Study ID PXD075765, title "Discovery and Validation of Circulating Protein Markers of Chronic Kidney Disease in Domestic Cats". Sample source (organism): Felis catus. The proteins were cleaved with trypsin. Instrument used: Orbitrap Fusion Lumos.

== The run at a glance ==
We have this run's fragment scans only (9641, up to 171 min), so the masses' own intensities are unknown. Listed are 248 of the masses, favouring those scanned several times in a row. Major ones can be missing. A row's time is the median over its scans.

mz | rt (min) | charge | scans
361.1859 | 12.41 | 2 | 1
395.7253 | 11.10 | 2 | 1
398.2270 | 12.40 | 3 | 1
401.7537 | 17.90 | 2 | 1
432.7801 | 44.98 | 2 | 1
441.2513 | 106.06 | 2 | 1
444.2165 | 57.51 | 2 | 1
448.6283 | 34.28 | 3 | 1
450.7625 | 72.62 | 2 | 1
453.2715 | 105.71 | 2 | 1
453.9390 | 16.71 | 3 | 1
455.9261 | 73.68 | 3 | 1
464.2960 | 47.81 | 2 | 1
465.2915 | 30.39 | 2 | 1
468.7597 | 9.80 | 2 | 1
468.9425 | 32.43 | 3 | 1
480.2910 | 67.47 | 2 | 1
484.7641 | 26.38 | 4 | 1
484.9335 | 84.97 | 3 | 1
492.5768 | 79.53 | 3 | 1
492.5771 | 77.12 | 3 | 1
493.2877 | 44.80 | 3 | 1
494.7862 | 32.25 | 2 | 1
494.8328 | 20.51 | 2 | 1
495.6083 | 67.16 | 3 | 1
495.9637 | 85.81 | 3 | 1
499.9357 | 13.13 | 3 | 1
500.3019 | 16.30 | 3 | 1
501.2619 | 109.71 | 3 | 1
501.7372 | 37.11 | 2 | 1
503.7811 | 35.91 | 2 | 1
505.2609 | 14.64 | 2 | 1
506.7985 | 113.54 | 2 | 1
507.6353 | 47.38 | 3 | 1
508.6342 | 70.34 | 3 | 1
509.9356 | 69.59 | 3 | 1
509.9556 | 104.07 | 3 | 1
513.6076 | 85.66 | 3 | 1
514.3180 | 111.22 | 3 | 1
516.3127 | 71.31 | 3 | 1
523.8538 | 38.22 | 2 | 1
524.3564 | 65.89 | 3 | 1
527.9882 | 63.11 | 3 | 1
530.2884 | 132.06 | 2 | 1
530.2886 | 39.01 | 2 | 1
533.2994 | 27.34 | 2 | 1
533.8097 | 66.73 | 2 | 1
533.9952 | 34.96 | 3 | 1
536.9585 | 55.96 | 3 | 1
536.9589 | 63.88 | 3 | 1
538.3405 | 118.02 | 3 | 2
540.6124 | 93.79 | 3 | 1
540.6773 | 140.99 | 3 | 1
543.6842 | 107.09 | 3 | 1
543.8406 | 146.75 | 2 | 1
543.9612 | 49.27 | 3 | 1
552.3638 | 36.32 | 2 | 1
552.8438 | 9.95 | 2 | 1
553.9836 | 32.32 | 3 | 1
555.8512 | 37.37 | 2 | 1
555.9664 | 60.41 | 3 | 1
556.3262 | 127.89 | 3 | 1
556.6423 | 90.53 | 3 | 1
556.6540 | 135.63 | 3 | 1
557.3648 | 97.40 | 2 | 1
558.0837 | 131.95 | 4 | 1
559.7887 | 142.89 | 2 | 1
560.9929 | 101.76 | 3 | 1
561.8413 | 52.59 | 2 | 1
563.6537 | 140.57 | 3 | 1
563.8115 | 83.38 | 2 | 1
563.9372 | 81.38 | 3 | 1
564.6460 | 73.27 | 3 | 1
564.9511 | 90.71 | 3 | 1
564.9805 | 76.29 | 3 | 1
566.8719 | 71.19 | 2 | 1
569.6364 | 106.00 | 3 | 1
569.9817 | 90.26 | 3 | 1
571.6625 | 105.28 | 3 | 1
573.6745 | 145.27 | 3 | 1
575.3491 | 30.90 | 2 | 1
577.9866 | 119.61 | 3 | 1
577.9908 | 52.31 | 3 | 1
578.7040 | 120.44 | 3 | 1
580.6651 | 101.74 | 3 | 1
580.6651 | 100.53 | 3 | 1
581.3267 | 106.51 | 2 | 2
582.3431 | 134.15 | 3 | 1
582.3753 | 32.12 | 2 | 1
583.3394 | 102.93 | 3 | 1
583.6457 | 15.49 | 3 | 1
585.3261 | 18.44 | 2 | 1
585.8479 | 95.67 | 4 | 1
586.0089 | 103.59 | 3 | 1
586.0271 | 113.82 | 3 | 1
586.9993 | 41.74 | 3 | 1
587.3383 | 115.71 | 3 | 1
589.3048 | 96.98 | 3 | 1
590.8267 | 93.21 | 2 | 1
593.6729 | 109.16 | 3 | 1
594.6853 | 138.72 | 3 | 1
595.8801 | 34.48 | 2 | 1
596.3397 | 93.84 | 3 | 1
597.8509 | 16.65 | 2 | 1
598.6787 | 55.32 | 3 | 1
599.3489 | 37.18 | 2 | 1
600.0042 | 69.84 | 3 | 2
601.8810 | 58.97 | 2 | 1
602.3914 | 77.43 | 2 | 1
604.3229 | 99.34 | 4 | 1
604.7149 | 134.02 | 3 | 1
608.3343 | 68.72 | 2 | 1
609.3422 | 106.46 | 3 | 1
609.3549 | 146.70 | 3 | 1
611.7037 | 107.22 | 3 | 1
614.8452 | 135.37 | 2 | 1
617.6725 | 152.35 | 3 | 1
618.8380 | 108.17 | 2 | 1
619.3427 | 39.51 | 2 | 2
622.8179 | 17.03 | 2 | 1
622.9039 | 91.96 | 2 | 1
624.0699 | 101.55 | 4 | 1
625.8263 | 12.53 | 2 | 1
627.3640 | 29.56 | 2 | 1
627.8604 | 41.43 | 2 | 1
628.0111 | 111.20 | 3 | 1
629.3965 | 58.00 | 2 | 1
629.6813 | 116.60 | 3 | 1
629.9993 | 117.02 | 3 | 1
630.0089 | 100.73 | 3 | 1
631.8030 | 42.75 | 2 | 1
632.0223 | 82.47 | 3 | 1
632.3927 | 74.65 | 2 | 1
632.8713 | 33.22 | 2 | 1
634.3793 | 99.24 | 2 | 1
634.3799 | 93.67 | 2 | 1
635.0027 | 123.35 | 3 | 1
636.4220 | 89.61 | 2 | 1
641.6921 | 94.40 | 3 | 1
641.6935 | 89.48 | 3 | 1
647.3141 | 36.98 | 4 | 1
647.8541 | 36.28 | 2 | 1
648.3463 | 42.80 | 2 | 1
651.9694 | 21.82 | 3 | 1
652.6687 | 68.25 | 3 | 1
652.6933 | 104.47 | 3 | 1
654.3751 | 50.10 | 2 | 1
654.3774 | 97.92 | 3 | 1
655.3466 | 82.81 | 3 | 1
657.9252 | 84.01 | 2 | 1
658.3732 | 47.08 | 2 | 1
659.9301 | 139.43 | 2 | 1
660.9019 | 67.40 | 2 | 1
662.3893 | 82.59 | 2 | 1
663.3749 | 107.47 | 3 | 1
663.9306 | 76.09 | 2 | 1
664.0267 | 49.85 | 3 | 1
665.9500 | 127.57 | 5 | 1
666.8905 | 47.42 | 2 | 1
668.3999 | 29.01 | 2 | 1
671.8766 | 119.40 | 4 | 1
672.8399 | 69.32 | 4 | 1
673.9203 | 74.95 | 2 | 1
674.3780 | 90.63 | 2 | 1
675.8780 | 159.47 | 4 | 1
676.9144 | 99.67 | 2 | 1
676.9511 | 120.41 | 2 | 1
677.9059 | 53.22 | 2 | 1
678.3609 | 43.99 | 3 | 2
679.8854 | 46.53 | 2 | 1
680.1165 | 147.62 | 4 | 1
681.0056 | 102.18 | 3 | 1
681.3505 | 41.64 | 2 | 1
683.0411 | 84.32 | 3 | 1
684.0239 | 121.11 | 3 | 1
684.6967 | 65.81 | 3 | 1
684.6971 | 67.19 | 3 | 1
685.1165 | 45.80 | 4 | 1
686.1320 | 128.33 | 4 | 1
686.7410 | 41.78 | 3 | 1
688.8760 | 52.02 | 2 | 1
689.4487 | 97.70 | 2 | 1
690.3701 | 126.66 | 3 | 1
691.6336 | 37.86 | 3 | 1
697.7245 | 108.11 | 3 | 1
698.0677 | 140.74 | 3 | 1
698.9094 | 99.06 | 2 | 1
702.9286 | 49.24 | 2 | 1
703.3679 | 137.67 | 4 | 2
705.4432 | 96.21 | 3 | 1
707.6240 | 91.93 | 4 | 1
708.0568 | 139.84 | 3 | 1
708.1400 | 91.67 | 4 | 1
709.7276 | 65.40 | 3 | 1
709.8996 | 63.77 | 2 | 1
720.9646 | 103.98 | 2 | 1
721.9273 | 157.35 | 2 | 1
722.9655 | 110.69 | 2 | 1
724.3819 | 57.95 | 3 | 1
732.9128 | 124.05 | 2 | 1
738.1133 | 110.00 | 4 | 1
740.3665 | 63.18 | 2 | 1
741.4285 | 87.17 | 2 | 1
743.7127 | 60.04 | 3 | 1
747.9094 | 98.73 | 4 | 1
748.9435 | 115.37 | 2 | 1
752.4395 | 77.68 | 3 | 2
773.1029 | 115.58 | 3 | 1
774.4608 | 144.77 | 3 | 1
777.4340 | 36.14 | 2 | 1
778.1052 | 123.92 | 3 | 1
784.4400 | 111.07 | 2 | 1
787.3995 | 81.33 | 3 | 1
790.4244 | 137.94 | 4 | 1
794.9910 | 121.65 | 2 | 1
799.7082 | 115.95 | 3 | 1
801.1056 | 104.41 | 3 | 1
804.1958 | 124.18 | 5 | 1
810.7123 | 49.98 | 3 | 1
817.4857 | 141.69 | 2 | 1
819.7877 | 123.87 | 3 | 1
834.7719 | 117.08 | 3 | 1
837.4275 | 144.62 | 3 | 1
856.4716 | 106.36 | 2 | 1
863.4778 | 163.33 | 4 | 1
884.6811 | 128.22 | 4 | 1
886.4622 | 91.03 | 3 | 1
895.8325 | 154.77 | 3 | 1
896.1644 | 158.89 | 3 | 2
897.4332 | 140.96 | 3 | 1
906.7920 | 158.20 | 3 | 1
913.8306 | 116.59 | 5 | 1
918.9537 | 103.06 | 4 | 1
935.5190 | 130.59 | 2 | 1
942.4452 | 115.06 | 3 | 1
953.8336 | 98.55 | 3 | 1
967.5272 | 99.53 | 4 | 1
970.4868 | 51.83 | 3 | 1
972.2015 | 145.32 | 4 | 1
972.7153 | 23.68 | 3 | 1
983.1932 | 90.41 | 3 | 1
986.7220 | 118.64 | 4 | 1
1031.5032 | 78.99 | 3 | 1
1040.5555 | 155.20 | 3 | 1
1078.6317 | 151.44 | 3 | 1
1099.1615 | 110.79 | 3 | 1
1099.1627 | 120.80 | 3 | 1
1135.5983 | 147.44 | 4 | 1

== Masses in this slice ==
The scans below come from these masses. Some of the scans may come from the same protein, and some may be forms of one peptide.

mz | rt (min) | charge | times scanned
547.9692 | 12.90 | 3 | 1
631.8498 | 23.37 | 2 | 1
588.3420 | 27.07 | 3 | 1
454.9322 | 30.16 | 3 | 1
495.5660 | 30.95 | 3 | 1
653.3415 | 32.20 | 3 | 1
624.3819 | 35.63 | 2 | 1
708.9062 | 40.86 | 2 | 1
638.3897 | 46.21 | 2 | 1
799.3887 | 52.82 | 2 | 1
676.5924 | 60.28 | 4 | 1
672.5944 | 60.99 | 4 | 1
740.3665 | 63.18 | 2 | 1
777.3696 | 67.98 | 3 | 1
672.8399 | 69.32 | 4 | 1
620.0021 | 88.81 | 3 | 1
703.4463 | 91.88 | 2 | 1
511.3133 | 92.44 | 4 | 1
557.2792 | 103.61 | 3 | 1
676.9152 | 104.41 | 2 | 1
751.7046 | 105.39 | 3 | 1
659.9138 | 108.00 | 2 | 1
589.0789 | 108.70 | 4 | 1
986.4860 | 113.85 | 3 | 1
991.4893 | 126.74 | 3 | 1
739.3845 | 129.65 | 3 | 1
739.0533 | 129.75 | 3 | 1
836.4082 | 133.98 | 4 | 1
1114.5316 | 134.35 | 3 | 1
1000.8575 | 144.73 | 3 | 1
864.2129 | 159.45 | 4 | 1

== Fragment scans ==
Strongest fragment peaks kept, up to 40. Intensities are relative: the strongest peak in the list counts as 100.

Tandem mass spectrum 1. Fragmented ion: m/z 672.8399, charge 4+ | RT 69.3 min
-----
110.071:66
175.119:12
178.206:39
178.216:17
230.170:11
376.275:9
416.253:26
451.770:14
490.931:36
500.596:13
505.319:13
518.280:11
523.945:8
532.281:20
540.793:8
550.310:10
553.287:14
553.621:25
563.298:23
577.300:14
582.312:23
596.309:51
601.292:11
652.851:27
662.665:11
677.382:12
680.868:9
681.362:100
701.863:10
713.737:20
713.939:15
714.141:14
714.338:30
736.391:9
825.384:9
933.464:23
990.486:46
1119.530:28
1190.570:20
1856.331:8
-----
Suggested sequence: (tmt)-K(tmt)EDAC(cam)Q(deam)LGHAEGPC(cam)LGMVTR
Estimated confidence: 95%
Explained peaks: {"H immonium": 110.071, "y1+": 175.119, "whole tag": 230.170, "b3++": 416.253, "b4++": 451.770, "b10+++": 523.945, "y5+": 563.298, "b6++": 596.309, "b7++": 652.851, "b8++": 681.362, "y8+": 933.464, "y9+": 990.486, "y10+": 1119.530, "y11+": 1190.570}

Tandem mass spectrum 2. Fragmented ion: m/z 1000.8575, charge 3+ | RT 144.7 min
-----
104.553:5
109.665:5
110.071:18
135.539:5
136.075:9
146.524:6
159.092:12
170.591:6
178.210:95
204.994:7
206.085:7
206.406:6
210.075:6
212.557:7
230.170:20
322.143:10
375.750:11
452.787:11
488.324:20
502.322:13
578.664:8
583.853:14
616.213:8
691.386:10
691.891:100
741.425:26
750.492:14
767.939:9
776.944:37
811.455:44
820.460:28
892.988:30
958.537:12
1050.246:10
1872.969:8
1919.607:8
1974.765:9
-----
Suggested sequence: (tmt)-YK(tmt)PGVYTDVASYLAWIQEHTNS
Estimated confidence: 90%
Explained peaks: {"H immonium": 110.071, "Y immonium": 136.075, "W immonium": 159.092, "whole tag": 230.170, "int(ASY)": 322.143, "b2++": 375.750, "b4++": 452.787, "b5++": 502.322, "b6++": 583.853, "b8++": 691.891, "b9++": 741.425, "b2+": 750.492, "b10-H2O++": 767.939, "b10++": 776.944, "b11-H2O++": 811.455, "b11++": 820.460, "b12-H2O++": 892.988, "b13++": 958.537}

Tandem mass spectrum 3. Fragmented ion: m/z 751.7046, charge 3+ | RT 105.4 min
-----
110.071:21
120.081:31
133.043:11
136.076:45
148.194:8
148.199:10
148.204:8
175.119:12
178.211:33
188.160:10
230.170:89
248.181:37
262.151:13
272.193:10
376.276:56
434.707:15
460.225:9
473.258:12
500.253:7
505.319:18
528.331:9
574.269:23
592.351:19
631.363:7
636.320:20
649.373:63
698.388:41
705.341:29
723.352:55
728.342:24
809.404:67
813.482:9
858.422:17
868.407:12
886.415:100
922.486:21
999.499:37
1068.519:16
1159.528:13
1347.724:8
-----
Suggested sequence: (tmt)-NEYSYLC(cam)TAIC(cam)GSEK(tmt)
Estimated confidence: 99%
Explained peaks: {"C(cam) immonium": 133.043, "Y immonium": 136.076, "whole tag": 230.170, "y1+": 376.276, "b2+": 473.258, "y2+": 505.319, "y3+": 592.351, "y4-H2O+": 631.363, "b3+": 636.320, "y4+": 649.373, "b4-H2O+": 705.341, "b4+": 723.352, "y5+": 809.404, "a5+": 858.422, "b5-H2O+": 868.407, "b5+": 886.415, "y6+": 922.486, "b6+": 999.499, "b7+": 1159.528}

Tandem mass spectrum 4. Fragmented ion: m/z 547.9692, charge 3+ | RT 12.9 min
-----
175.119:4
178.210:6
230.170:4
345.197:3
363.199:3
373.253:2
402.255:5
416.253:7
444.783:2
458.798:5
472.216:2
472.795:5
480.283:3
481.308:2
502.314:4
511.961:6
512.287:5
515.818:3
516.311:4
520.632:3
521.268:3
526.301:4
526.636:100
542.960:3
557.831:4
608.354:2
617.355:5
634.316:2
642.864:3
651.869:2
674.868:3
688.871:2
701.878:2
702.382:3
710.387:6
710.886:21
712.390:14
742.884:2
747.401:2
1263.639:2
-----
Suggested sequence: (tmt)-DK(tmt)EISM(ox)TSTR
Estimated confidence: 90%
Explained peaks: {"y1+": 175.119, "whole tag": 230.170, "b1+": 345.197, "y3+": 363.199, "b3++": 416.253, "b4++": 472.795, "b5++": 516.311, "parent-CH4SO+++": 526.636, "y6-CH4SO+": 634.316, "b8-H2O++": 674.868, "y7-CH4SO+": 747.401}

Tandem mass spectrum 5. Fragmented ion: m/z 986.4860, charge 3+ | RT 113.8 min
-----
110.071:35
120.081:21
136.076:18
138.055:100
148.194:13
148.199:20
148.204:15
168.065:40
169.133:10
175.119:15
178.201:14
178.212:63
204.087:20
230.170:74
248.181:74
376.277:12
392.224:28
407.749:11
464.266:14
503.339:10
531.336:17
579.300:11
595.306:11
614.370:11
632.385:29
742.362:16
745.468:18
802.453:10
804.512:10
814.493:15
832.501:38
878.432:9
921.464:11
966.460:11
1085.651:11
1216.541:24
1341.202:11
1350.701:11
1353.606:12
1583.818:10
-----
Suggested sequence: (tmt)-STLTLSPVGFENEHSYLC(cam)TVTC(cam)GR
Estimated confidence: 90%
Explained peaks: {"H immonium": 110.071, "F immonium": 120.081, "Y immonium": 136.076, "y1+": 175.119, "whole tag": 230.170, "a3+": 503.339, "b3+": 531.336, "b4-H2O+": 614.370, "b4+": 632.385, "b5+": 745.468, "b6-H2O+": 814.493, "b6+": 832.501, "y8+": 966.460, "b9+": 1085.651, "y10+": 1216.541, "y11+": 1353.606}

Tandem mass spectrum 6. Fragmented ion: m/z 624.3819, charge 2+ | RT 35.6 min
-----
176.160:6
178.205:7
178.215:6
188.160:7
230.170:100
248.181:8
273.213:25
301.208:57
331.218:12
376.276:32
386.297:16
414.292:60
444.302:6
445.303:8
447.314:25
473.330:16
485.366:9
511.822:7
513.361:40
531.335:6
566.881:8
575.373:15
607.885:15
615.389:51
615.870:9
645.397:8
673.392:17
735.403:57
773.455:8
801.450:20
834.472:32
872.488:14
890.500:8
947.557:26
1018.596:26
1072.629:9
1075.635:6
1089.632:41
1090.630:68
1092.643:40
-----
Suggested sequence: (tmt)-ALVC(cam)QAK(tmt)
Estimated confidence: 99%
Explained peaks: {"whole tag": 230.170, "a1+": 273.213, "b1+": 301.208, "y1+": 376.276, "a2+": 386.297, "b2+": 414.292, "y2+": 447.314, "a3+": 485.366, "b3+": 513.361, "y3+": 575.373, "parent-NH3++": 615.870, "a4+": 645.397, "b4+": 673.392, "y4+": 735.403, "a5+": 773.455, "b5+": 801.450, "y5+": 834.472, "b6+": 872.488, "y6+": 947.557}

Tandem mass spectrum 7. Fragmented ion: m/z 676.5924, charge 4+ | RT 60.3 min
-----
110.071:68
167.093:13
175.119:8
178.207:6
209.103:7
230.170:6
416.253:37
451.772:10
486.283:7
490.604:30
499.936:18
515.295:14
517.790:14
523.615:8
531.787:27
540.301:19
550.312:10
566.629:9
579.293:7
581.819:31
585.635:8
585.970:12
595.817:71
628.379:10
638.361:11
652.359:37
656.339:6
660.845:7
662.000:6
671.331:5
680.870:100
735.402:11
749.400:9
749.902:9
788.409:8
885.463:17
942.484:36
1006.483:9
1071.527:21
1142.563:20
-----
Against scan 1, the neutral mass is about 15.01 Da heavier. Shared peaks include that scan's b3++, b4++ and y1+.
Suggested sequence: (tmt)-K(tmt)EDAC(cam)QLGHAEGPC(cam)LGM(ox)VTR
Estimated confidence: 99%
Explained peaks: {"H immonium": 110.071, "y1+": 175.119, "int(HA)": 209.103, "whole tag": 230.170, "b3++": 416.253, "b4++": 451.772, "b9+++": 499.936, "y5-CH4SO+": 515.295, "b10+++": 523.615, "b5++": 531.787, "b11+++": 566.629, "y5+": 579.293, "b12+++": 585.635, "b12+++ 13C": 585.970, "b6++": 595.817, "y6-CH4SO+": 628.379, "b7++": 652.359, "b14+++": 671.331, "b8++": 680.870, "b9++": 749.400, "b9++ 13C": 749.902, "y7-CH4SO+": 788.409, "y8-CH4SO+": 885.463, "y9-CH4SO+": 942.484, "y9+": 1006.483, "y10-CH4SO+": 1071.527, "y11-CH4SO+": 1142.563}

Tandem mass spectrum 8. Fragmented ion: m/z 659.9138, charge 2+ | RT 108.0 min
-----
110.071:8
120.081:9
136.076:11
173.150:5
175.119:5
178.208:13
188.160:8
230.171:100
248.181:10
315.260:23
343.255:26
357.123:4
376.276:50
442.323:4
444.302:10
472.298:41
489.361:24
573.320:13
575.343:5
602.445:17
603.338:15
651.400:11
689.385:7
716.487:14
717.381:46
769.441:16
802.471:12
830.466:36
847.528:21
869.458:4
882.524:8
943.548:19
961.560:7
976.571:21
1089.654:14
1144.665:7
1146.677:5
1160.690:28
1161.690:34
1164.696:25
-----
Suggested sequence: (tmt)-LEMNLLK(tmt)
Estimated confidence: 99%
Explained peaks: {"whole tag": 230.171, "a1+": 315.260, "b1+": 343.255, "y1+": 376.276, "a2+": 444.302, "b2+": 472.298, "y2+": 489.361, "a3+": 575.343, "y3+": 602.445, "b3+": 603.338, "parent-NH3++": 651.400, "a4+": 689.385, "y4+": 716.487, "b4+": 717.381, "a5+": 802.471, "b5+": 830.466, "y5+": 847.528, "b6+": 943.548, "y6+": 976.571}

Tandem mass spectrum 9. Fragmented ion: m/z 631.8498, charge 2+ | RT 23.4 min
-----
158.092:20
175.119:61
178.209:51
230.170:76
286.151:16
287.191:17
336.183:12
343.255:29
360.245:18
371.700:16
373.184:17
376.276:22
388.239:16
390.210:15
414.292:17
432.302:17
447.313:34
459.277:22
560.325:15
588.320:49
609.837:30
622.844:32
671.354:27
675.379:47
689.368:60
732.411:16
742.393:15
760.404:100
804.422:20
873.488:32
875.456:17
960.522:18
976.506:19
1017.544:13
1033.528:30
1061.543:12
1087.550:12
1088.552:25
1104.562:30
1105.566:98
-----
Suggested sequence: (tmt)-GTAETALSGAR
Estimated confidence: 99%
Explained peaks: {"y1-NH3+": 158.092, "y1+": 175.119, "whole tag": 230.170, "y3-NH3+": 286.151, "b1+": 287.191, "a2+": 360.245, "y4-NH3+": 373.184, "b2+": 388.239, "y4+": 390.210, "b3+": 459.277, "a4+": 560.325, "b4+": 588.320, "parent-H2O++": 622.844, "b5-H2O+": 671.354, "y7+": 675.379, "b5+": 689.368, "a6+": 732.411, "b6-H2O+": 742.393, "b6+": 760.404, "y8+": 804.422, "b7+": 873.488, "y9+": 875.456, "b8+": 960.522, "y10+": 976.506, "b9+": 1017.544}

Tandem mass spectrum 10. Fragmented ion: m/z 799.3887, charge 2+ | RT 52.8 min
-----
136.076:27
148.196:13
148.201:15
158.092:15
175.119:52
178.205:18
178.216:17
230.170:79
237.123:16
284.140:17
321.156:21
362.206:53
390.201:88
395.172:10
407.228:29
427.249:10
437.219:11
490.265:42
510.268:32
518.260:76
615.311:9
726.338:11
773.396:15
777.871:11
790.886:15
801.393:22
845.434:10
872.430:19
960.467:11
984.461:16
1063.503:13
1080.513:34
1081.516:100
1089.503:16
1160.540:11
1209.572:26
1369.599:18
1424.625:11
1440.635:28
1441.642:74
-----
Suggested sequence: (tmt)-C(cam)QPWASEATYR
Estimated confidence: 99%
Explained peaks: {"Y immonium": 136.076, "y1-NH3+": 158.092, "y1+": 175.119, "whole tag": 230.170, "int(PW)": 284.140, "y2-NH3+": 321.156, "a1+": 362.206, "b1+": 390.201, "a2+": 490.265, "y4+": 510.268, "b2+": 518.260, "b3+": 615.311, "y6+": 726.338, "a4+": 773.396, "b4+": 801.393, "b5+": 872.430, "y9+": 1080.513}

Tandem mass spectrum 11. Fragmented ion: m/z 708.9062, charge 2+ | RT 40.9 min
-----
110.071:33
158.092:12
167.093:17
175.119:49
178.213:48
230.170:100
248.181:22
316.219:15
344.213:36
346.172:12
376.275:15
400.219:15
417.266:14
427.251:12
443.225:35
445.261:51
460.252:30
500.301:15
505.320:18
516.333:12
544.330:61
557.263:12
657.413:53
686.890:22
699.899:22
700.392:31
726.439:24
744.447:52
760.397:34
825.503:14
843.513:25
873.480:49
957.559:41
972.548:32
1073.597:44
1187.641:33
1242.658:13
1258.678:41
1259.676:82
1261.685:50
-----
Suggested sequence: (tmt)-NTVISVNPSTR
Estimated confidence: 99%
Explained peaks: {"y1-NH3+": 158.092, "y1+": 175.119, "whole tag": 230.170, "a1+": 316.219, "b1+": 344.213, "y3-NH3+": 346.172, "a2+": 417.266, "b2-H2O+": 427.251, "y4-NH3+": 443.225, "b2+": 445.261, "y4+": 460.252, "a3+": 516.333, "b3+": 544.330, "y5-NH3+": 557.263, "b4+": 657.413, "parent-H2O++": 699.899, "parent-NH3++": 700.392, "b5-H2O+": 726.439, "b5+": 744.447, "y7+": 760.397, "b6-H2O+": 825.503, "b6+": 843.513, "y8+": 873.480, "b7+": 957.559, "y9+": 972.548, "y10+": 1073.597}

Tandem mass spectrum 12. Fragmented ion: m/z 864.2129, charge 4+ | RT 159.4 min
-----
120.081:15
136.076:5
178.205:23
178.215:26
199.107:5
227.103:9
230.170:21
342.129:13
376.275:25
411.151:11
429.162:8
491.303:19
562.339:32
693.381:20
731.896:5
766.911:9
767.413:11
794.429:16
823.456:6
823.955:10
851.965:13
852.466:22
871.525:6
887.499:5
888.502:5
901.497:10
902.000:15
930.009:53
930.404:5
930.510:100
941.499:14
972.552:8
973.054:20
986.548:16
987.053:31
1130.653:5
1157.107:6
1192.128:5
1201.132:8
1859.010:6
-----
Suggested sequence: (tmt)-ESLLEEFREVALGVGIPEDSIFTMADK(tmt)
Estimated confidence: 99%
Explained peaks: {"F immonium": 120.081, "int(PE-CO)": 199.107, "int(PE)": 227.103, "whole tag": 230.170, "int(PED)": 342.129, "y1+": 376.275, "int(PEDS)": 429.162, "y2+": 491.303, "y3+": 562.339, "y4+": 693.381, "b11++": 766.911, "b11++ 13C": 767.413, "y5+": 794.429, "b12++": 823.456, "b12++ 13C": 823.955, "b13++": 851.965, "b13++ 13C": 852.466, "b14++": 901.497, "b14++ 13C": 902.000, "b15++": 930.009, "b15++ 13C": 930.510, "y6+": 941.499, "b16++": 986.548, "b16++ 13C": 987.053, "b19++": 1157.107, "b15+": 1859.010}

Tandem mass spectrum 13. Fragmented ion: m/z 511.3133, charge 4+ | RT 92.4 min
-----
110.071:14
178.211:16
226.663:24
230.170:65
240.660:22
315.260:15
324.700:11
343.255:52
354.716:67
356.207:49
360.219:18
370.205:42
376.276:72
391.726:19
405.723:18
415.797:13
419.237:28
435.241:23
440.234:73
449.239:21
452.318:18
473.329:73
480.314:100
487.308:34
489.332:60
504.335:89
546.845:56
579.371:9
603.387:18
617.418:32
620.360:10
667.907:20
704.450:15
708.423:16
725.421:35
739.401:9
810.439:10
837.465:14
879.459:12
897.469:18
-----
Suggested sequence: (tmt)-LHIDEIDFK(tmt)PK(tmt)
Estimated confidence: 99%
Explained peaks: {"H immonium": 110.071, "whole tag": 230.170, "b2++": 240.660, "a1+": 315.260, "b1+": 343.255, "b4++": 354.716, "y1+": 376.276, "y3++": 415.797, "b5++": 419.237, "a2+": 452.318, "y2+": 473.329, "b2+": 480.314, "y4++": 489.332, "y5++": 546.845, "y6++": 603.387, "int(DFK(tmt))": 620.360, "y7++": 667.907, "b4+": 708.423, "y8++": 725.421, "b5+": 837.465}

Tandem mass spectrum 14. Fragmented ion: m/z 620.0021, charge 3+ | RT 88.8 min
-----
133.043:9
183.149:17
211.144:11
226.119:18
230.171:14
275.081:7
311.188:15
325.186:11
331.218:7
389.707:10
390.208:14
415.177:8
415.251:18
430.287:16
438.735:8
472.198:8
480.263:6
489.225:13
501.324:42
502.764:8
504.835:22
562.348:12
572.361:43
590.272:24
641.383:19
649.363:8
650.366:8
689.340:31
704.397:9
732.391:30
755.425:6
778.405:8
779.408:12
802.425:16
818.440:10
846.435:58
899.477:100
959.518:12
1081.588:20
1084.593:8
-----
Suggested sequence: (tmt)-TVAAC(cam)NLPIVTGPC(cam)R
Estimated confidence: 99%
Explained peaks: {"C(cam) immonium": 133.043, "int(LP-CO)": 183.149, "int(LP)": 211.144, "whole tag": 230.171, "int(C(cam)N)": 275.081, "int(NLP)": 325.186, "b1+": 331.218, "y3-NH3+": 415.177, "b2+": 430.287, "y4-NH3+": 472.198, "y4+": 489.225, "b3+": 501.324, "b4+": 572.361, "y5+": 590.272, "y6+": 689.340, "a5+": 704.397, "b5+": 732.391, "y7+": 802.425, "a6+": 818.440, "b6+": 846.435, "y8+": 899.477, "b7+": 959.518}

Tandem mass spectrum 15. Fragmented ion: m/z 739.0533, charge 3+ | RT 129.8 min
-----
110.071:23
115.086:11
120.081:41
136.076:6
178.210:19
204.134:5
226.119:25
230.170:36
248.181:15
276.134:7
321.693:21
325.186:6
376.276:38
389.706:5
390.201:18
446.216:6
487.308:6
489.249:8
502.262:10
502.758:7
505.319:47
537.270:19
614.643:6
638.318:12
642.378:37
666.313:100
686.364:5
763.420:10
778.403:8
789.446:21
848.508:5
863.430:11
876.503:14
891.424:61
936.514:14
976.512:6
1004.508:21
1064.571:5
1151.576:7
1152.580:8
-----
Suggested sequence: (tmt)-C(cam)FEPQLFQFFHEK(tmt)
Estimated confidence: 99%
Explained peaks: {"H immonium": 110.071, "F immonium": 120.081, "int(PQ)": 226.119, "whole tag": 230.170, "int(FQ)": 276.134, "y3++": 321.693, "y1+": 376.276, "b1+": 390.201, "y2-H2O+": 487.308, "y2+": 505.319, "b2+": 537.270, "a3+": 638.318, "y3+": 642.378, "b3+": 666.313, "y4+": 789.446, "a5+": 863.430, "b5+": 891.424, "y5+": 936.514, "a6+": 976.512, "b6+": 1004.508, "y6+": 1064.571, "b7+": 1151.576, "b7+ 13C": 1152.580}

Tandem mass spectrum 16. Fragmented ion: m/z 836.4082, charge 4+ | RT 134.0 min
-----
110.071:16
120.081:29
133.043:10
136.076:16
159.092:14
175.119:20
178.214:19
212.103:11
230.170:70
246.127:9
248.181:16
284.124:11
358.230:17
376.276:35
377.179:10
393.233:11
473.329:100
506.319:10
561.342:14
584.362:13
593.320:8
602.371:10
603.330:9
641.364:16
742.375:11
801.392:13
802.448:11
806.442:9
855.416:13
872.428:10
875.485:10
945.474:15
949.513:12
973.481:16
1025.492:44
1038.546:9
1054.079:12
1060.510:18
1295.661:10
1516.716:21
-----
Suggested sequence: (tmt)-QPWC(cam)ATSPNFEQDQQWAYC(cam)LEPK(tmt) selected as M+1
Estimated confidence: 85%
Explained peaks: {"F immonium": 120.081, "C(cam) immonium": 133.043, "Y immonium": 136.076, "W immonium": 159.092, "int(PN)": 212.103, "whole tag": 230.170, "b1+": 358.230, "y1+": 376.276, "y2+": 473.329, "y3-H2O+": 584.362, "y3+": 602.371, "b3+": 641.364, "b4+": 801.392, "b5+": 872.428, "y5+": 875.485, "b6+": 973.481, "y6+": 1038.546, "b7+": 1060.510, "y8+": 1295.661}

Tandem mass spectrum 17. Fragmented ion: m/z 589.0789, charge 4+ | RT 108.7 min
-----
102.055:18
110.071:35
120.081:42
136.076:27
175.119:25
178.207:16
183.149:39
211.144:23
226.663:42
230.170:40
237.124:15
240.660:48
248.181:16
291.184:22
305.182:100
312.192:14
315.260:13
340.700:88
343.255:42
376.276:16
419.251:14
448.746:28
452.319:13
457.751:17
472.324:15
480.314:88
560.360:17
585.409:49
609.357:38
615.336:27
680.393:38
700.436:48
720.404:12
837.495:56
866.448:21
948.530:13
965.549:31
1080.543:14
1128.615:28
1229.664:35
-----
Suggested sequence: (tmt)-LHEAFSPITYQHDLALLR
Estimated confidence: 99%
Explained peaks: {"E immonium": 102.055, "H immonium": 110.071, "F immonium": 120.081, "Y immonium": 136.076, "y1+": 175.119, "int(PI-CO)": 183.149, "int(PI)": 211.144, "whole tag": 230.170, "b2++": 240.660, "b3++": 305.182, "int(PIT)": 312.192, "a1+": 315.260, "b4++": 340.700, "b1+": 343.255, "y7++": 419.251, "b6-H2O++": 448.746, "a2+": 452.319, "b6++": 457.751, "y4+": 472.324, "b2+": 480.314, "y5+": 585.409, "b3+": 609.357, "y10++": 615.336, "b4+": 680.393, "y6+": 700.436, "y12++": 720.404, "y7+": 837.495, "y8-NH3+": 948.530, "y8+": 965.549, "y9+": 1128.615, "y10+": 1229.664}

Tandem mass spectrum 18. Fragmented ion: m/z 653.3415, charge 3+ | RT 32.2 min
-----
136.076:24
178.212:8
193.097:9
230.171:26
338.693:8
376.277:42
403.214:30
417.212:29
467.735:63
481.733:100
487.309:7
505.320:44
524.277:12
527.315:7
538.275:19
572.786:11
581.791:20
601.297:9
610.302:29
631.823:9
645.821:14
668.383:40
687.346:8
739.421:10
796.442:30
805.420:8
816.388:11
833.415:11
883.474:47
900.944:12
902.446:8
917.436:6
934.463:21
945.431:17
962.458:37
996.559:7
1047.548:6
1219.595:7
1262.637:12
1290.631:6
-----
Suggested sequence: (tmt)-RGTC(cam)EEISGAYEK(tmt)
Estimated confidence: 99%
Explained peaks: {"Y immonium": 136.076, "whole tag": 230.171, "y1+": 376.277, "b5++": 417.212, "b6++": 481.733, "y2-H2O+": 487.309, "y2+": 505.320, "b3-NH3+": 527.315, "b7++": 538.275, "b8-H2O++": 572.786, "b8++": 581.791, "b9-H2O++": 601.297, "b9++": 610.302, "b10++": 645.821, "y3+": 668.383, "b4-NH3+": 687.346, "y4+": 739.421, "y5+": 796.442, "a5+": 805.420, "b5-NH3+": 816.388, "b5+": 833.415, "y6+": 883.474, "a6+": 934.463, "b6-NH3+": 945.431, "b6+": 962.458, "y7+": 996.559, "b9+": 1219.595, "a10+": 1262.637, "b10+": 1290.631}

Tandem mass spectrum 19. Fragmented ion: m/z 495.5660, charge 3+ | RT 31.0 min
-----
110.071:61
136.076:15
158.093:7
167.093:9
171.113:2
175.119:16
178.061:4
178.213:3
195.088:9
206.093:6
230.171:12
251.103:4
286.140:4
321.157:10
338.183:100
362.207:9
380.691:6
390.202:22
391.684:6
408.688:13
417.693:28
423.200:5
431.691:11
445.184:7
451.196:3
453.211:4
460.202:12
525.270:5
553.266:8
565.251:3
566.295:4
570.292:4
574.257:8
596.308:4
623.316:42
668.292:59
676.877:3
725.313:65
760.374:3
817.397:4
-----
Suggested sequence: (tmt)-C(cam)YDGHGLDYR
Estimated confidence: 99%
Explained peaks: {"H immonium": 110.071, "Y immonium": 136.076, "y1-NH3+": 158.093, "int(GH-CO)": 167.093, "int(GL)": 171.113, "y1+": 175.119, "int(GH)": 195.088, "whole tag": 230.171, "int(GLD)": 286.140, "y2-NH3+": 321.157, "y2+": 338.183, "a1+": 362.207, "y6++": 380.691, "b1+": 390.202, "int(HGLD)": 423.200, "b5++": 431.691, "b6-H2O++": 451.196, "y3+": 453.211, "b6++": 460.202, "a2+": 525.270, "b2+": 553.266, "b8-H2O++": 565.251, "y4+": 566.295, "b8++": 574.257, "y5+": 623.316, "b3+": 668.292, "b4+": 725.313, "y6+": 760.374, "y7+": 817.397}

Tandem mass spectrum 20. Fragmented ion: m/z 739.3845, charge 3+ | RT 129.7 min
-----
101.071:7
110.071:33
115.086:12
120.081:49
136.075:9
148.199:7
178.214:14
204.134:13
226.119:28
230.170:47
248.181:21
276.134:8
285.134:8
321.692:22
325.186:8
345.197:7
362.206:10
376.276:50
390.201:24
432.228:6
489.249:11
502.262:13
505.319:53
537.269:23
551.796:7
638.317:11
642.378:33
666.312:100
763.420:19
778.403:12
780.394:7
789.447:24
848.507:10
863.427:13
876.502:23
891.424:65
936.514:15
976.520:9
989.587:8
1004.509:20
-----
Suggested sequence: (tmt)-C(cam)FEPQLFQFFHEK(tmt) selected as M+1
Estimated confidence: 85%
Also possible: (tmt)-C(cam)FEPQLFQ(deam)FFHEK(tmt) (confidence 15%)
The 1 Da shift has two readings: isotope or deamidation.
Explained peaks for the leading candidate: {"Q immonium": 101.071, "H immonium": 110.071, "F immonium": 120.081, "int(PQ)": 226.119, "whole tag": 230.170, "int(FQ)": 276.134, "int(FH)": 285.134, "y3++": 321.692, "a1+": 362.206, "y1+": 376.276, "b1+": 390.201, "y2+": 505.319, "b2+": 537.269, "a3+": 638.317, "y3+": 642.378, "b3+": 666.312, "y4+": 789.447, "a5+": 863.427, "b5+": 891.424, "y5+": 936.514, "a6+": 976.520, "b6+": 1004.509}

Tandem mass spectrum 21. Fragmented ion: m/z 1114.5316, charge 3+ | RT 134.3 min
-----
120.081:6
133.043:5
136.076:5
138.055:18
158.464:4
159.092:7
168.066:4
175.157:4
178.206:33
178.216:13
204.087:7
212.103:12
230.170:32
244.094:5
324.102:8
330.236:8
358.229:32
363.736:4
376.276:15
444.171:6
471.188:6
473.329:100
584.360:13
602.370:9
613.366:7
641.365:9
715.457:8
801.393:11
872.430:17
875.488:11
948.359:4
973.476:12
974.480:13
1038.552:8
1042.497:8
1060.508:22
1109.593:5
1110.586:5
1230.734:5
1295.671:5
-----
Suggested sequence: (tmt)-QPWC(cam)ATSPNFEQDQQWAYC(cam)LEPK(tmt)
Estimated confidence: 99%
Explained peaks: {"F immonium": 120.081, "C(cam) immonium": 133.043, "Y immonium": 136.076, "W immonium": 159.092, "int(PN)": 212.103, "whole tag": 230.170, "int(QD)": 244.094, "int(YC(cam))": 324.102, "a1+": 330.236, "b1+": 358.229, "y1+": 376.276, "int(PWC(cam))": 444.171, "y2+": 473.329, "y3-H2O+": 584.360, "y3+": 602.370, "a3+": 613.366, "b3+": 641.365, "y4+": 715.457, "b4+": 801.393, "b5+": 872.430, "y5+": 875.488, "b6+": 973.476, "b6+ 13C": 974.480, "y6+": 1038.552, "b7-H2O+": 1042.497, "b7+": 1060.508, "y7+": 1109.593, "y7+ 13C": 1110.586, "y8+": 1295.671}

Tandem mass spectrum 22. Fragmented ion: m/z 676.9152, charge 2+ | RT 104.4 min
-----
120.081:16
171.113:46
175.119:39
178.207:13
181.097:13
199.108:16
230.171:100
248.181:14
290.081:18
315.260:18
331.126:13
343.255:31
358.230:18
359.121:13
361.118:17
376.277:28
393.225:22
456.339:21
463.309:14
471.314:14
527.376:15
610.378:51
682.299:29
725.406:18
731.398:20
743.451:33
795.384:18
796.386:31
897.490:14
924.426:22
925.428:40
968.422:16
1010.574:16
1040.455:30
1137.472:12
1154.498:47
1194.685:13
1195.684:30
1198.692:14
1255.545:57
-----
Suggested sequence: (tmt)-LLATDFSK(tmt)
Estimated confidence: 99%
Explained peaks: {"F immonium": 120.081, "whole tag": 230.171, "a1+": 315.260, "b1+": 343.255, "y1+": 376.277, "b2+": 456.339, "y2+": 463.309, "b3+": 527.376, "y3+": 610.378, "y4+": 725.406, "b5+": 743.451, "y6+": 897.490, "y7+": 1010.574}

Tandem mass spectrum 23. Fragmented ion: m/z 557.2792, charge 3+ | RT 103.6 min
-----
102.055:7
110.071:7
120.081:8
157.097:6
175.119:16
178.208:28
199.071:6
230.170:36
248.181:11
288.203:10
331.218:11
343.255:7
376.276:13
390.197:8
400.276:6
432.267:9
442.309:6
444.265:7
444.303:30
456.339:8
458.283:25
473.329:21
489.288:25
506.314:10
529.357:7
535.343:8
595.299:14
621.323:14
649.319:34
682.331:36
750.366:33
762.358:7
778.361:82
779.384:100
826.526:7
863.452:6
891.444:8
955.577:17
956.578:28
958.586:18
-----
Suggested sequence: (tmt)-TTGC(cam)ELPSFSWR
Estimated confidence: 99%
Explained peaks: {"E immonium": 102.055, "F immonium": 120.081, "y1+": 175.119, "whole tag": 230.170, "b1+": 331.218, "y6++": 390.197, "b2+": 432.267, "b3+": 489.288, "y4+": 595.299, "a4+": 621.323, "b4+": 649.319, "y5+": 682.331, "a5+": 750.366, "y6-NH3+": 762.358, "b5+": 778.361, "y6+": 779.384, "a6+": 863.452, "b6+": 891.444}

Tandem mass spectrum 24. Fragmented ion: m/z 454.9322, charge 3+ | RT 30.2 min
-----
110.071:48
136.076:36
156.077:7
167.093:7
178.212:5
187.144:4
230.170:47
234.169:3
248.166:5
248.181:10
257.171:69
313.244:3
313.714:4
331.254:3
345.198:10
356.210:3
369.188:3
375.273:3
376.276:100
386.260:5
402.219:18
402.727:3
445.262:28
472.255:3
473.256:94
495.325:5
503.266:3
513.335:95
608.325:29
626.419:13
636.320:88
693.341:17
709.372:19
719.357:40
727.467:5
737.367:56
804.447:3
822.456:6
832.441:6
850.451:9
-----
Suggested sequence: (tmt)-DGAYTIHK(tmt)
Estimated confidence: 99%
Explained peaks: {"H immonium": 110.071, "Y immonium": 136.076, "whole tag": 230.170, "y2++": 257.171, "y3++": 313.714, "b1+": 345.198, "y1+": 376.276, "b2+": 402.219, "a3+": 445.262, "b3+": 473.256, "y2-H2O+": 495.325, "y2+": 513.335, "a4+": 608.325, "y3+": 626.419, "b4+": 636.320, "a5+": 709.372, "b5-H2O+": 719.357, "y4+": 727.467, "b5+": 737.367, "a6+": 822.456, "b6-H2O+": 832.441, "b6+": 850.451}

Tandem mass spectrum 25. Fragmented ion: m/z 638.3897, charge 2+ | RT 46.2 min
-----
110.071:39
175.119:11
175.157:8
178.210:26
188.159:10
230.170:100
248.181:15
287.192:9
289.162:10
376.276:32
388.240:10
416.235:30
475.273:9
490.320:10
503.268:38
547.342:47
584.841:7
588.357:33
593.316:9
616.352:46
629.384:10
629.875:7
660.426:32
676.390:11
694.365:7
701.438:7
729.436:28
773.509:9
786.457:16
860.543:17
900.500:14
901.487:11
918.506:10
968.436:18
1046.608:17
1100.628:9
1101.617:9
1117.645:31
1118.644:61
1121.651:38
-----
Suggested sequence: (tmt)-GESIIGNK(tmt)
Estimated confidence: 99%
Explained peaks: {"whole tag": 230.170, "b1+": 287.192, "y1+": 376.276, "a2+": 388.240, "b2+": 416.235, "a3+": 475.273, "y2+": 490.320, "b3+": 503.268, "y3+": 547.342, "a4+": 588.357, "b4+": 616.352, "parent-H2O++": 629.384, "parent-NH3++": 629.875, "y4+": 660.426, "a5+": 701.438, "b5+": 729.436, "y5+": 773.509, "b6+": 786.457, "y6+": 860.543, "b7+": 900.500}

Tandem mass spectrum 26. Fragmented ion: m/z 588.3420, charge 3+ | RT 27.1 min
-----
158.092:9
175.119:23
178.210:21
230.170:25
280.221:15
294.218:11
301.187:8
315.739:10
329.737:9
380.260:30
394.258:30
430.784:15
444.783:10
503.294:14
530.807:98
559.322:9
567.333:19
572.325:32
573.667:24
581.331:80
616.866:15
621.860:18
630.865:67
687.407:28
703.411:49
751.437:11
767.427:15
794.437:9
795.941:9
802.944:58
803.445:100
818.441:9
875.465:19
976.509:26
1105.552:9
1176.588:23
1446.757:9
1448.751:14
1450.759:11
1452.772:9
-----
Suggested sequence: (tmt)-K(tmt)AETGDTVLQSR
Estimated confidence: 99%
Explained peaks: {"y1-NH3+": 158.092, "y1+": 175.119, "whole tag": 230.170, "b1++": 294.218, "b2++": 329.737, "b3++": 394.258, "b4++": 444.783, "y4+": 503.294, "b6++": 530.807, "b7-H2O++": 572.325, "b7++": 581.331, "b8-H2O++": 621.860, "b8++": 630.865, "b9++": 687.407, "y6+": 703.411, "b10++": 751.437, "y7+": 818.441, "y8+": 875.465, "y9+": 976.509, "y10+": 1105.552, "y11+": 1176.588}

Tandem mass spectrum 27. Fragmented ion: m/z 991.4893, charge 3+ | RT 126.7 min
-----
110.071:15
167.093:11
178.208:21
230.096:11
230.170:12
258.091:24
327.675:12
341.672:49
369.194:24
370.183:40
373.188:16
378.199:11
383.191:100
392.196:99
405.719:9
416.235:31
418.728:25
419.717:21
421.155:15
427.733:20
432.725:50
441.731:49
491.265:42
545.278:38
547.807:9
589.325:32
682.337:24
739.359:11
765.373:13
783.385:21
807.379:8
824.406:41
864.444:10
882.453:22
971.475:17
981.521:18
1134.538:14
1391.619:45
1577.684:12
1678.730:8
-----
Suggested sequence: (tmt)-ADEHTVVLTVTGEPC(cam)YFPFQYNR
Estimated confidence: 99%
Explained peaks: {"H immonium": 110.071, "int(PC(cam)-CO)": 230.096, "whole tag": 230.170, "int(PC(cam))": 258.091, "b4++": 341.672, "int(PFQ)": 373.188, "b5-H2O++": 383.191, "b5++": 392.196, "b2+": 416.235, "int(PC(cam)Y)": 421.155, "b6-H2O++": 432.725, "b6++": 441.731, "b7++": 491.265, "b3+": 545.278, "b8++": 547.807, "b9-H2O++": 589.325, "b4+": 682.337, "b5-H2O+": 765.373, "b5+": 783.385, "y6-NH3+": 807.379, "y6+": 824.406, "b6-H2O+": 864.444, "b6+": 882.453, "y7+": 971.475, "b7+": 981.521, "y8+": 1134.538, "y10+": 1391.619, "y12+": 1577.684, "y13+": 1678.730}

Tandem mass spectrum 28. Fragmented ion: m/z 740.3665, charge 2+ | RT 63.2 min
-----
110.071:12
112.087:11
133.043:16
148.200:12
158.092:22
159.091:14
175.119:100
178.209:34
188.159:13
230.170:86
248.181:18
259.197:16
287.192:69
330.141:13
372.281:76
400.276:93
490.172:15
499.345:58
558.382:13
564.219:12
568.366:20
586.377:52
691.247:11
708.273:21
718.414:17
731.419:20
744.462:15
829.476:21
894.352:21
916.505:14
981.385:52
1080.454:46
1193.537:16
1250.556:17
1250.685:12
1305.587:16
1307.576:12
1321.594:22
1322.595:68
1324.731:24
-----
Suggested sequence: (tmt)-GIVSWGSGC(cam)GDR
Estimated confidence: 99%
Explained peaks: {"R-NH3 immonium": 112.087, "C(cam) immonium": 133.043, "y1-NH3+": 158.092, "W immonium": 159.091, "y1+": 175.119, "whole tag": 230.170, "a1+": 259.197, "b1+": 287.192, "y3-NH3+": 330.141, "a2+": 372.281, "b2+": 400.276, "y4-NH3+": 490.172, "b3+": 499.345, "a4+": 558.382, "y5+": 564.219, "b4-H2O+": 568.366, "b4+": 586.377, "y7-NH3+": 691.247, "y7+": 708.273, "b6+": 829.476, "y8+": 894.352, "b7+": 916.505, "y9+": 981.385, "y10+": 1080.454, "y11+": 1193.537}

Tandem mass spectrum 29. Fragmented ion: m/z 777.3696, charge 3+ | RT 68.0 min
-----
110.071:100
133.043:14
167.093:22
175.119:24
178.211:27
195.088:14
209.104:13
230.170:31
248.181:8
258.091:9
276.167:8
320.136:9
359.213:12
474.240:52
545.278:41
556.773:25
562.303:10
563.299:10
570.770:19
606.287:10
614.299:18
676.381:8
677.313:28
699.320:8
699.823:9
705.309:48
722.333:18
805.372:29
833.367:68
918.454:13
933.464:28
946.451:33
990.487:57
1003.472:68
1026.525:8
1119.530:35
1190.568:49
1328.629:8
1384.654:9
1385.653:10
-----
Compared with scan 1, this peptide measures about 358.24 Da lighter. Shared peaks include scan 1's y1+, y5+, y8+, y9+, y10+ and y11+.
Suggested sequence: (tmt)-EDAC(cam)QLGHAEGPC(cam)LGMVTR
Estimated confidence: 99%
Explained peaks: {"H immonium": 110.071, "C(cam) immonium": 133.043, "int(GH-CO)": 167.093, "y1+": 175.119, "int(GH)": 195.088, "int(HA)": 209.104, "whole tag": 230.170, "int(PC(cam))": 258.091, "y2+": 276.167, "b1+": 359.213, "b2+": 474.240, "b3+": 545.278, "y5+": 563.299, "b8++": 570.770, "b9++": 606.287, "y6+": 676.381, "a4+": 677.313, "b11++": 699.320, "b11++ 13C": 699.823, "b4+": 705.309, "a5+": 805.372, "b5+": 833.367, "a6+": 918.454, "y8+": 933.464, "b6+": 946.451, "y9+": 990.487, "b7+": 1003.472, "y10+": 1119.530, "y11+": 1190.568, "y13+": 1384.654, "y13+ 13C": 1385.653}

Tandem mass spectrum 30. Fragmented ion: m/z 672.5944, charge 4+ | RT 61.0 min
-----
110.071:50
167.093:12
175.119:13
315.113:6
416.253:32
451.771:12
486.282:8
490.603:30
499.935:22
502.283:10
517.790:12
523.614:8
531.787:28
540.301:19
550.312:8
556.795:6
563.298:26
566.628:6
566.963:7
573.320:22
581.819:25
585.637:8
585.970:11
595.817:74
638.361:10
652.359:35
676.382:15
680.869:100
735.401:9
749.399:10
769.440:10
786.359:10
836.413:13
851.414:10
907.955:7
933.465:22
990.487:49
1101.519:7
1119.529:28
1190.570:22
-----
Compared with scan 1, the neutral mass is about 0.98 Da lighter. The peaks in common include scan 1's b3++, b4++, y1+, y5+, y8+, y9+, y10+ and y11+. Shifted by that mass, divided by the ion's charge: that scan's b6++ to 595.817, b7++ to 652.359, b8++ to 680.869, b10+++ to 523.614.
Suggested sequence: (tmt)-K(tmt)EDAC(cam)QLGHAEGPC(cam)LGMVTR
Estimated confidence: 99%
Explained peaks: {"H immonium": 110.071, "y1+": 175.119, "int(GPC(cam))": 315.113, "b3++": 416.253, "b4++": 451.771, "b9+++": 499.935, "b10+++": 523.614, "b5++": 531.787, "y5+": 563.298, "b11+++": 566.628, "b11+++ 13C": 566.963, "b12+++": 585.637, "b12+++ 13C": 585.970, "b6++": 595.817, "b7++": 652.359, "y6+": 676.382, "b8++": 680.869, "b9++": 749.399, "y7+": 836.413, "y8+": 933.465, "y9+": 990.487, "y10-H2O+": 1101.519, "y10+": 1119.529, "y11+": 1190.570}

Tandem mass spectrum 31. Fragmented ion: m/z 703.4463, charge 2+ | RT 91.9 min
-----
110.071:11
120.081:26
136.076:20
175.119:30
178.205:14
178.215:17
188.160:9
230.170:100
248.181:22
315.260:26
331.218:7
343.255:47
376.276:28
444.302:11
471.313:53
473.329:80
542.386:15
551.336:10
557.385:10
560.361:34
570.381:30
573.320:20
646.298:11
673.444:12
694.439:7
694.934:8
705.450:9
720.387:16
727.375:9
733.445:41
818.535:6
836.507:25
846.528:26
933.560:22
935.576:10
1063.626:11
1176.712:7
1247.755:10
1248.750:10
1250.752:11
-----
Suggested sequence: (tmt)-LQVYISPK(tmt)
Estimated confidence: 99%
Explained peaks: {"Y immonium": 136.076, "whole tag": 230.170, "a1+": 315.260, "b1+": 343.255, "y1+": 376.276, "b2+": 471.313, "y2+": 473.329, "a3+": 542.386, "y3+": 560.361, "b3+": 570.381, "y4+": 673.444, "parent-H2O++": 694.439, "parent-NH3++": 694.934, "a4+": 705.450, "b4+": 733.445, "a5+": 818.535, "y5+": 836.507, "b5+": 846.528, "b6+": 933.560, "y6+": 935.576, "y7+": 1063.626}

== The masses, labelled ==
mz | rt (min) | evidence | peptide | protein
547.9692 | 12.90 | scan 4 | (tmt)-DK(tmt)EISM(ox)TSTR | AMBP
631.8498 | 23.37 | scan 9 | (tmt)-GTAETALSGAR | F12
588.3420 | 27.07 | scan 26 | (tmt)-K(tmt)AETGDTVLQSR | VCAM1
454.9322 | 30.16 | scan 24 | (tmt)-DGAYTIHK(tmt) | VCAM1
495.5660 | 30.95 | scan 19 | (tmt)-C(cam)YDGHGLDYR | F12
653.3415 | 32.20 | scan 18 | (tmt)-RGTC(cam)EEISGAYEK(tmt) | AMBP
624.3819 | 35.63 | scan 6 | (tmt)-ALVC(cam)QAK(tmt) | VCAM1
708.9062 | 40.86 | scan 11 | (tmt)-NTVISVNPSTR | VCAM1
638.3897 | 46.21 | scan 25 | (tmt)-GESIIGNK(tmt) | VCAM1
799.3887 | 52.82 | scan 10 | (tmt)-C(cam)QPWASEATYR | F12
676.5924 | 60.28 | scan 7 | (tmt)-K(tmt)EDAC(cam)QLGHAEGPC(cam)LGM(ox)VTR | AMBP
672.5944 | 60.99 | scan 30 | (tmt)-K(tmt)EDAC(cam)QLGHAEGPC(cam)LGMVTR | AMBP
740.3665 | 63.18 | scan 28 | (tmt)-GIVSWGSGC(cam)GDR | F12
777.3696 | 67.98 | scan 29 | (tmt)-EDAC(cam)QLGHAEGPC(cam)LGMVTR | AMBP
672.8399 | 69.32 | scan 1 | (tmt)-K(tmt)EDAC(cam)Q(deam)LGHAEGPC(cam)LGMVTR | AMBP
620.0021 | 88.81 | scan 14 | (tmt)-TVAAC(cam)NLPIVTGPC(cam)R | AMBP
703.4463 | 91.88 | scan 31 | (tmt)-LQVYISPK(tmt) | VCAM1
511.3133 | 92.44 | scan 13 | (tmt)-LHIDEIDFK(tmt)PK(tmt) | VCAM1
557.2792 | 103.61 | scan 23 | (tmt)-TTGC(cam)ELPSFSWR | VCAM1
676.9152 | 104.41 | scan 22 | (tmt)-LLATDFSK(tmt) | AMBP
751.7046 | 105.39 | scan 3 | (tmt)-NEYSYLC(cam)TAIC(cam)GSEK(tmt) | VCAM1
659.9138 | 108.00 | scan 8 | (tmt)-LEMNLLK(tmt) | VCAM1
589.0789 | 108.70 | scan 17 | (tmt)-LHEAFSPITYQHDLALLR | F12
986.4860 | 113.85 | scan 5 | (tmt)-STLTLSPVGFENEHSYLC(cam)TVTC(cam)GR | VCAM1
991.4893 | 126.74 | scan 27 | (tmt)-ADEHTVVLTVTGEPC(cam)YFPFQYNR | F12
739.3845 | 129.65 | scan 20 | (tmt)-C(cam)FEPQLFQFFHEK(tmt) selected as M+1 | F12
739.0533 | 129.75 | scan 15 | (tmt)-C(cam)FEPQLFQFFHEK(tmt) | F12
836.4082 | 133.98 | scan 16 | (tmt)-QPWC(cam)ATSPNFEQDQQWAYC(cam)LEPK(tmt) selected as M+1 | F12
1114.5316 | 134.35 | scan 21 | (tmt)-QPWC(cam)ATSPNFEQDQQWAYC(cam)LEPK(tmt) | F12
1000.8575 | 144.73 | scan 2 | (tmt)-YK(tmt)PGVYTDVASYLAWIQEHTNS | F12
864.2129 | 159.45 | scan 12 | (tmt)-ESLLEEFREVALGVGIPEDSIFTMADK(tmt) | AMBP

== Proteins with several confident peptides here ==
- Scans 1, 4, 7, 12, 14, 18, 22, 29 and 30: 7 peptides of Protein AMBP (AMBP, E1CJT2). These scans cover residues 76-85, 88-100, 159-185, 219-246 and 283-297 of its 352 residues.
- Scans 2, 9, 10, 15, 16, 17, 19, 20, 21, 27 and 28: 9 peptides of Coagulation factor XII (F12, A0ABI7YBM7). These scans cover residues 33-55, 70-92, 135-147, 217-248, 441-458 and 576-609 of its 609 residues.
- Scans 3, 5, 6, 8, 11, 13, 23, 24, 25, 26 and 31: 11 peptides of Ig-like domain-containing protein (VCAM1, A0ABI7Z2Z2). These scans cover residues 106-117, 146-160, 205-211, 249-266, 274-292, 423-446, 500-507 and 695-714 of its 796 residues.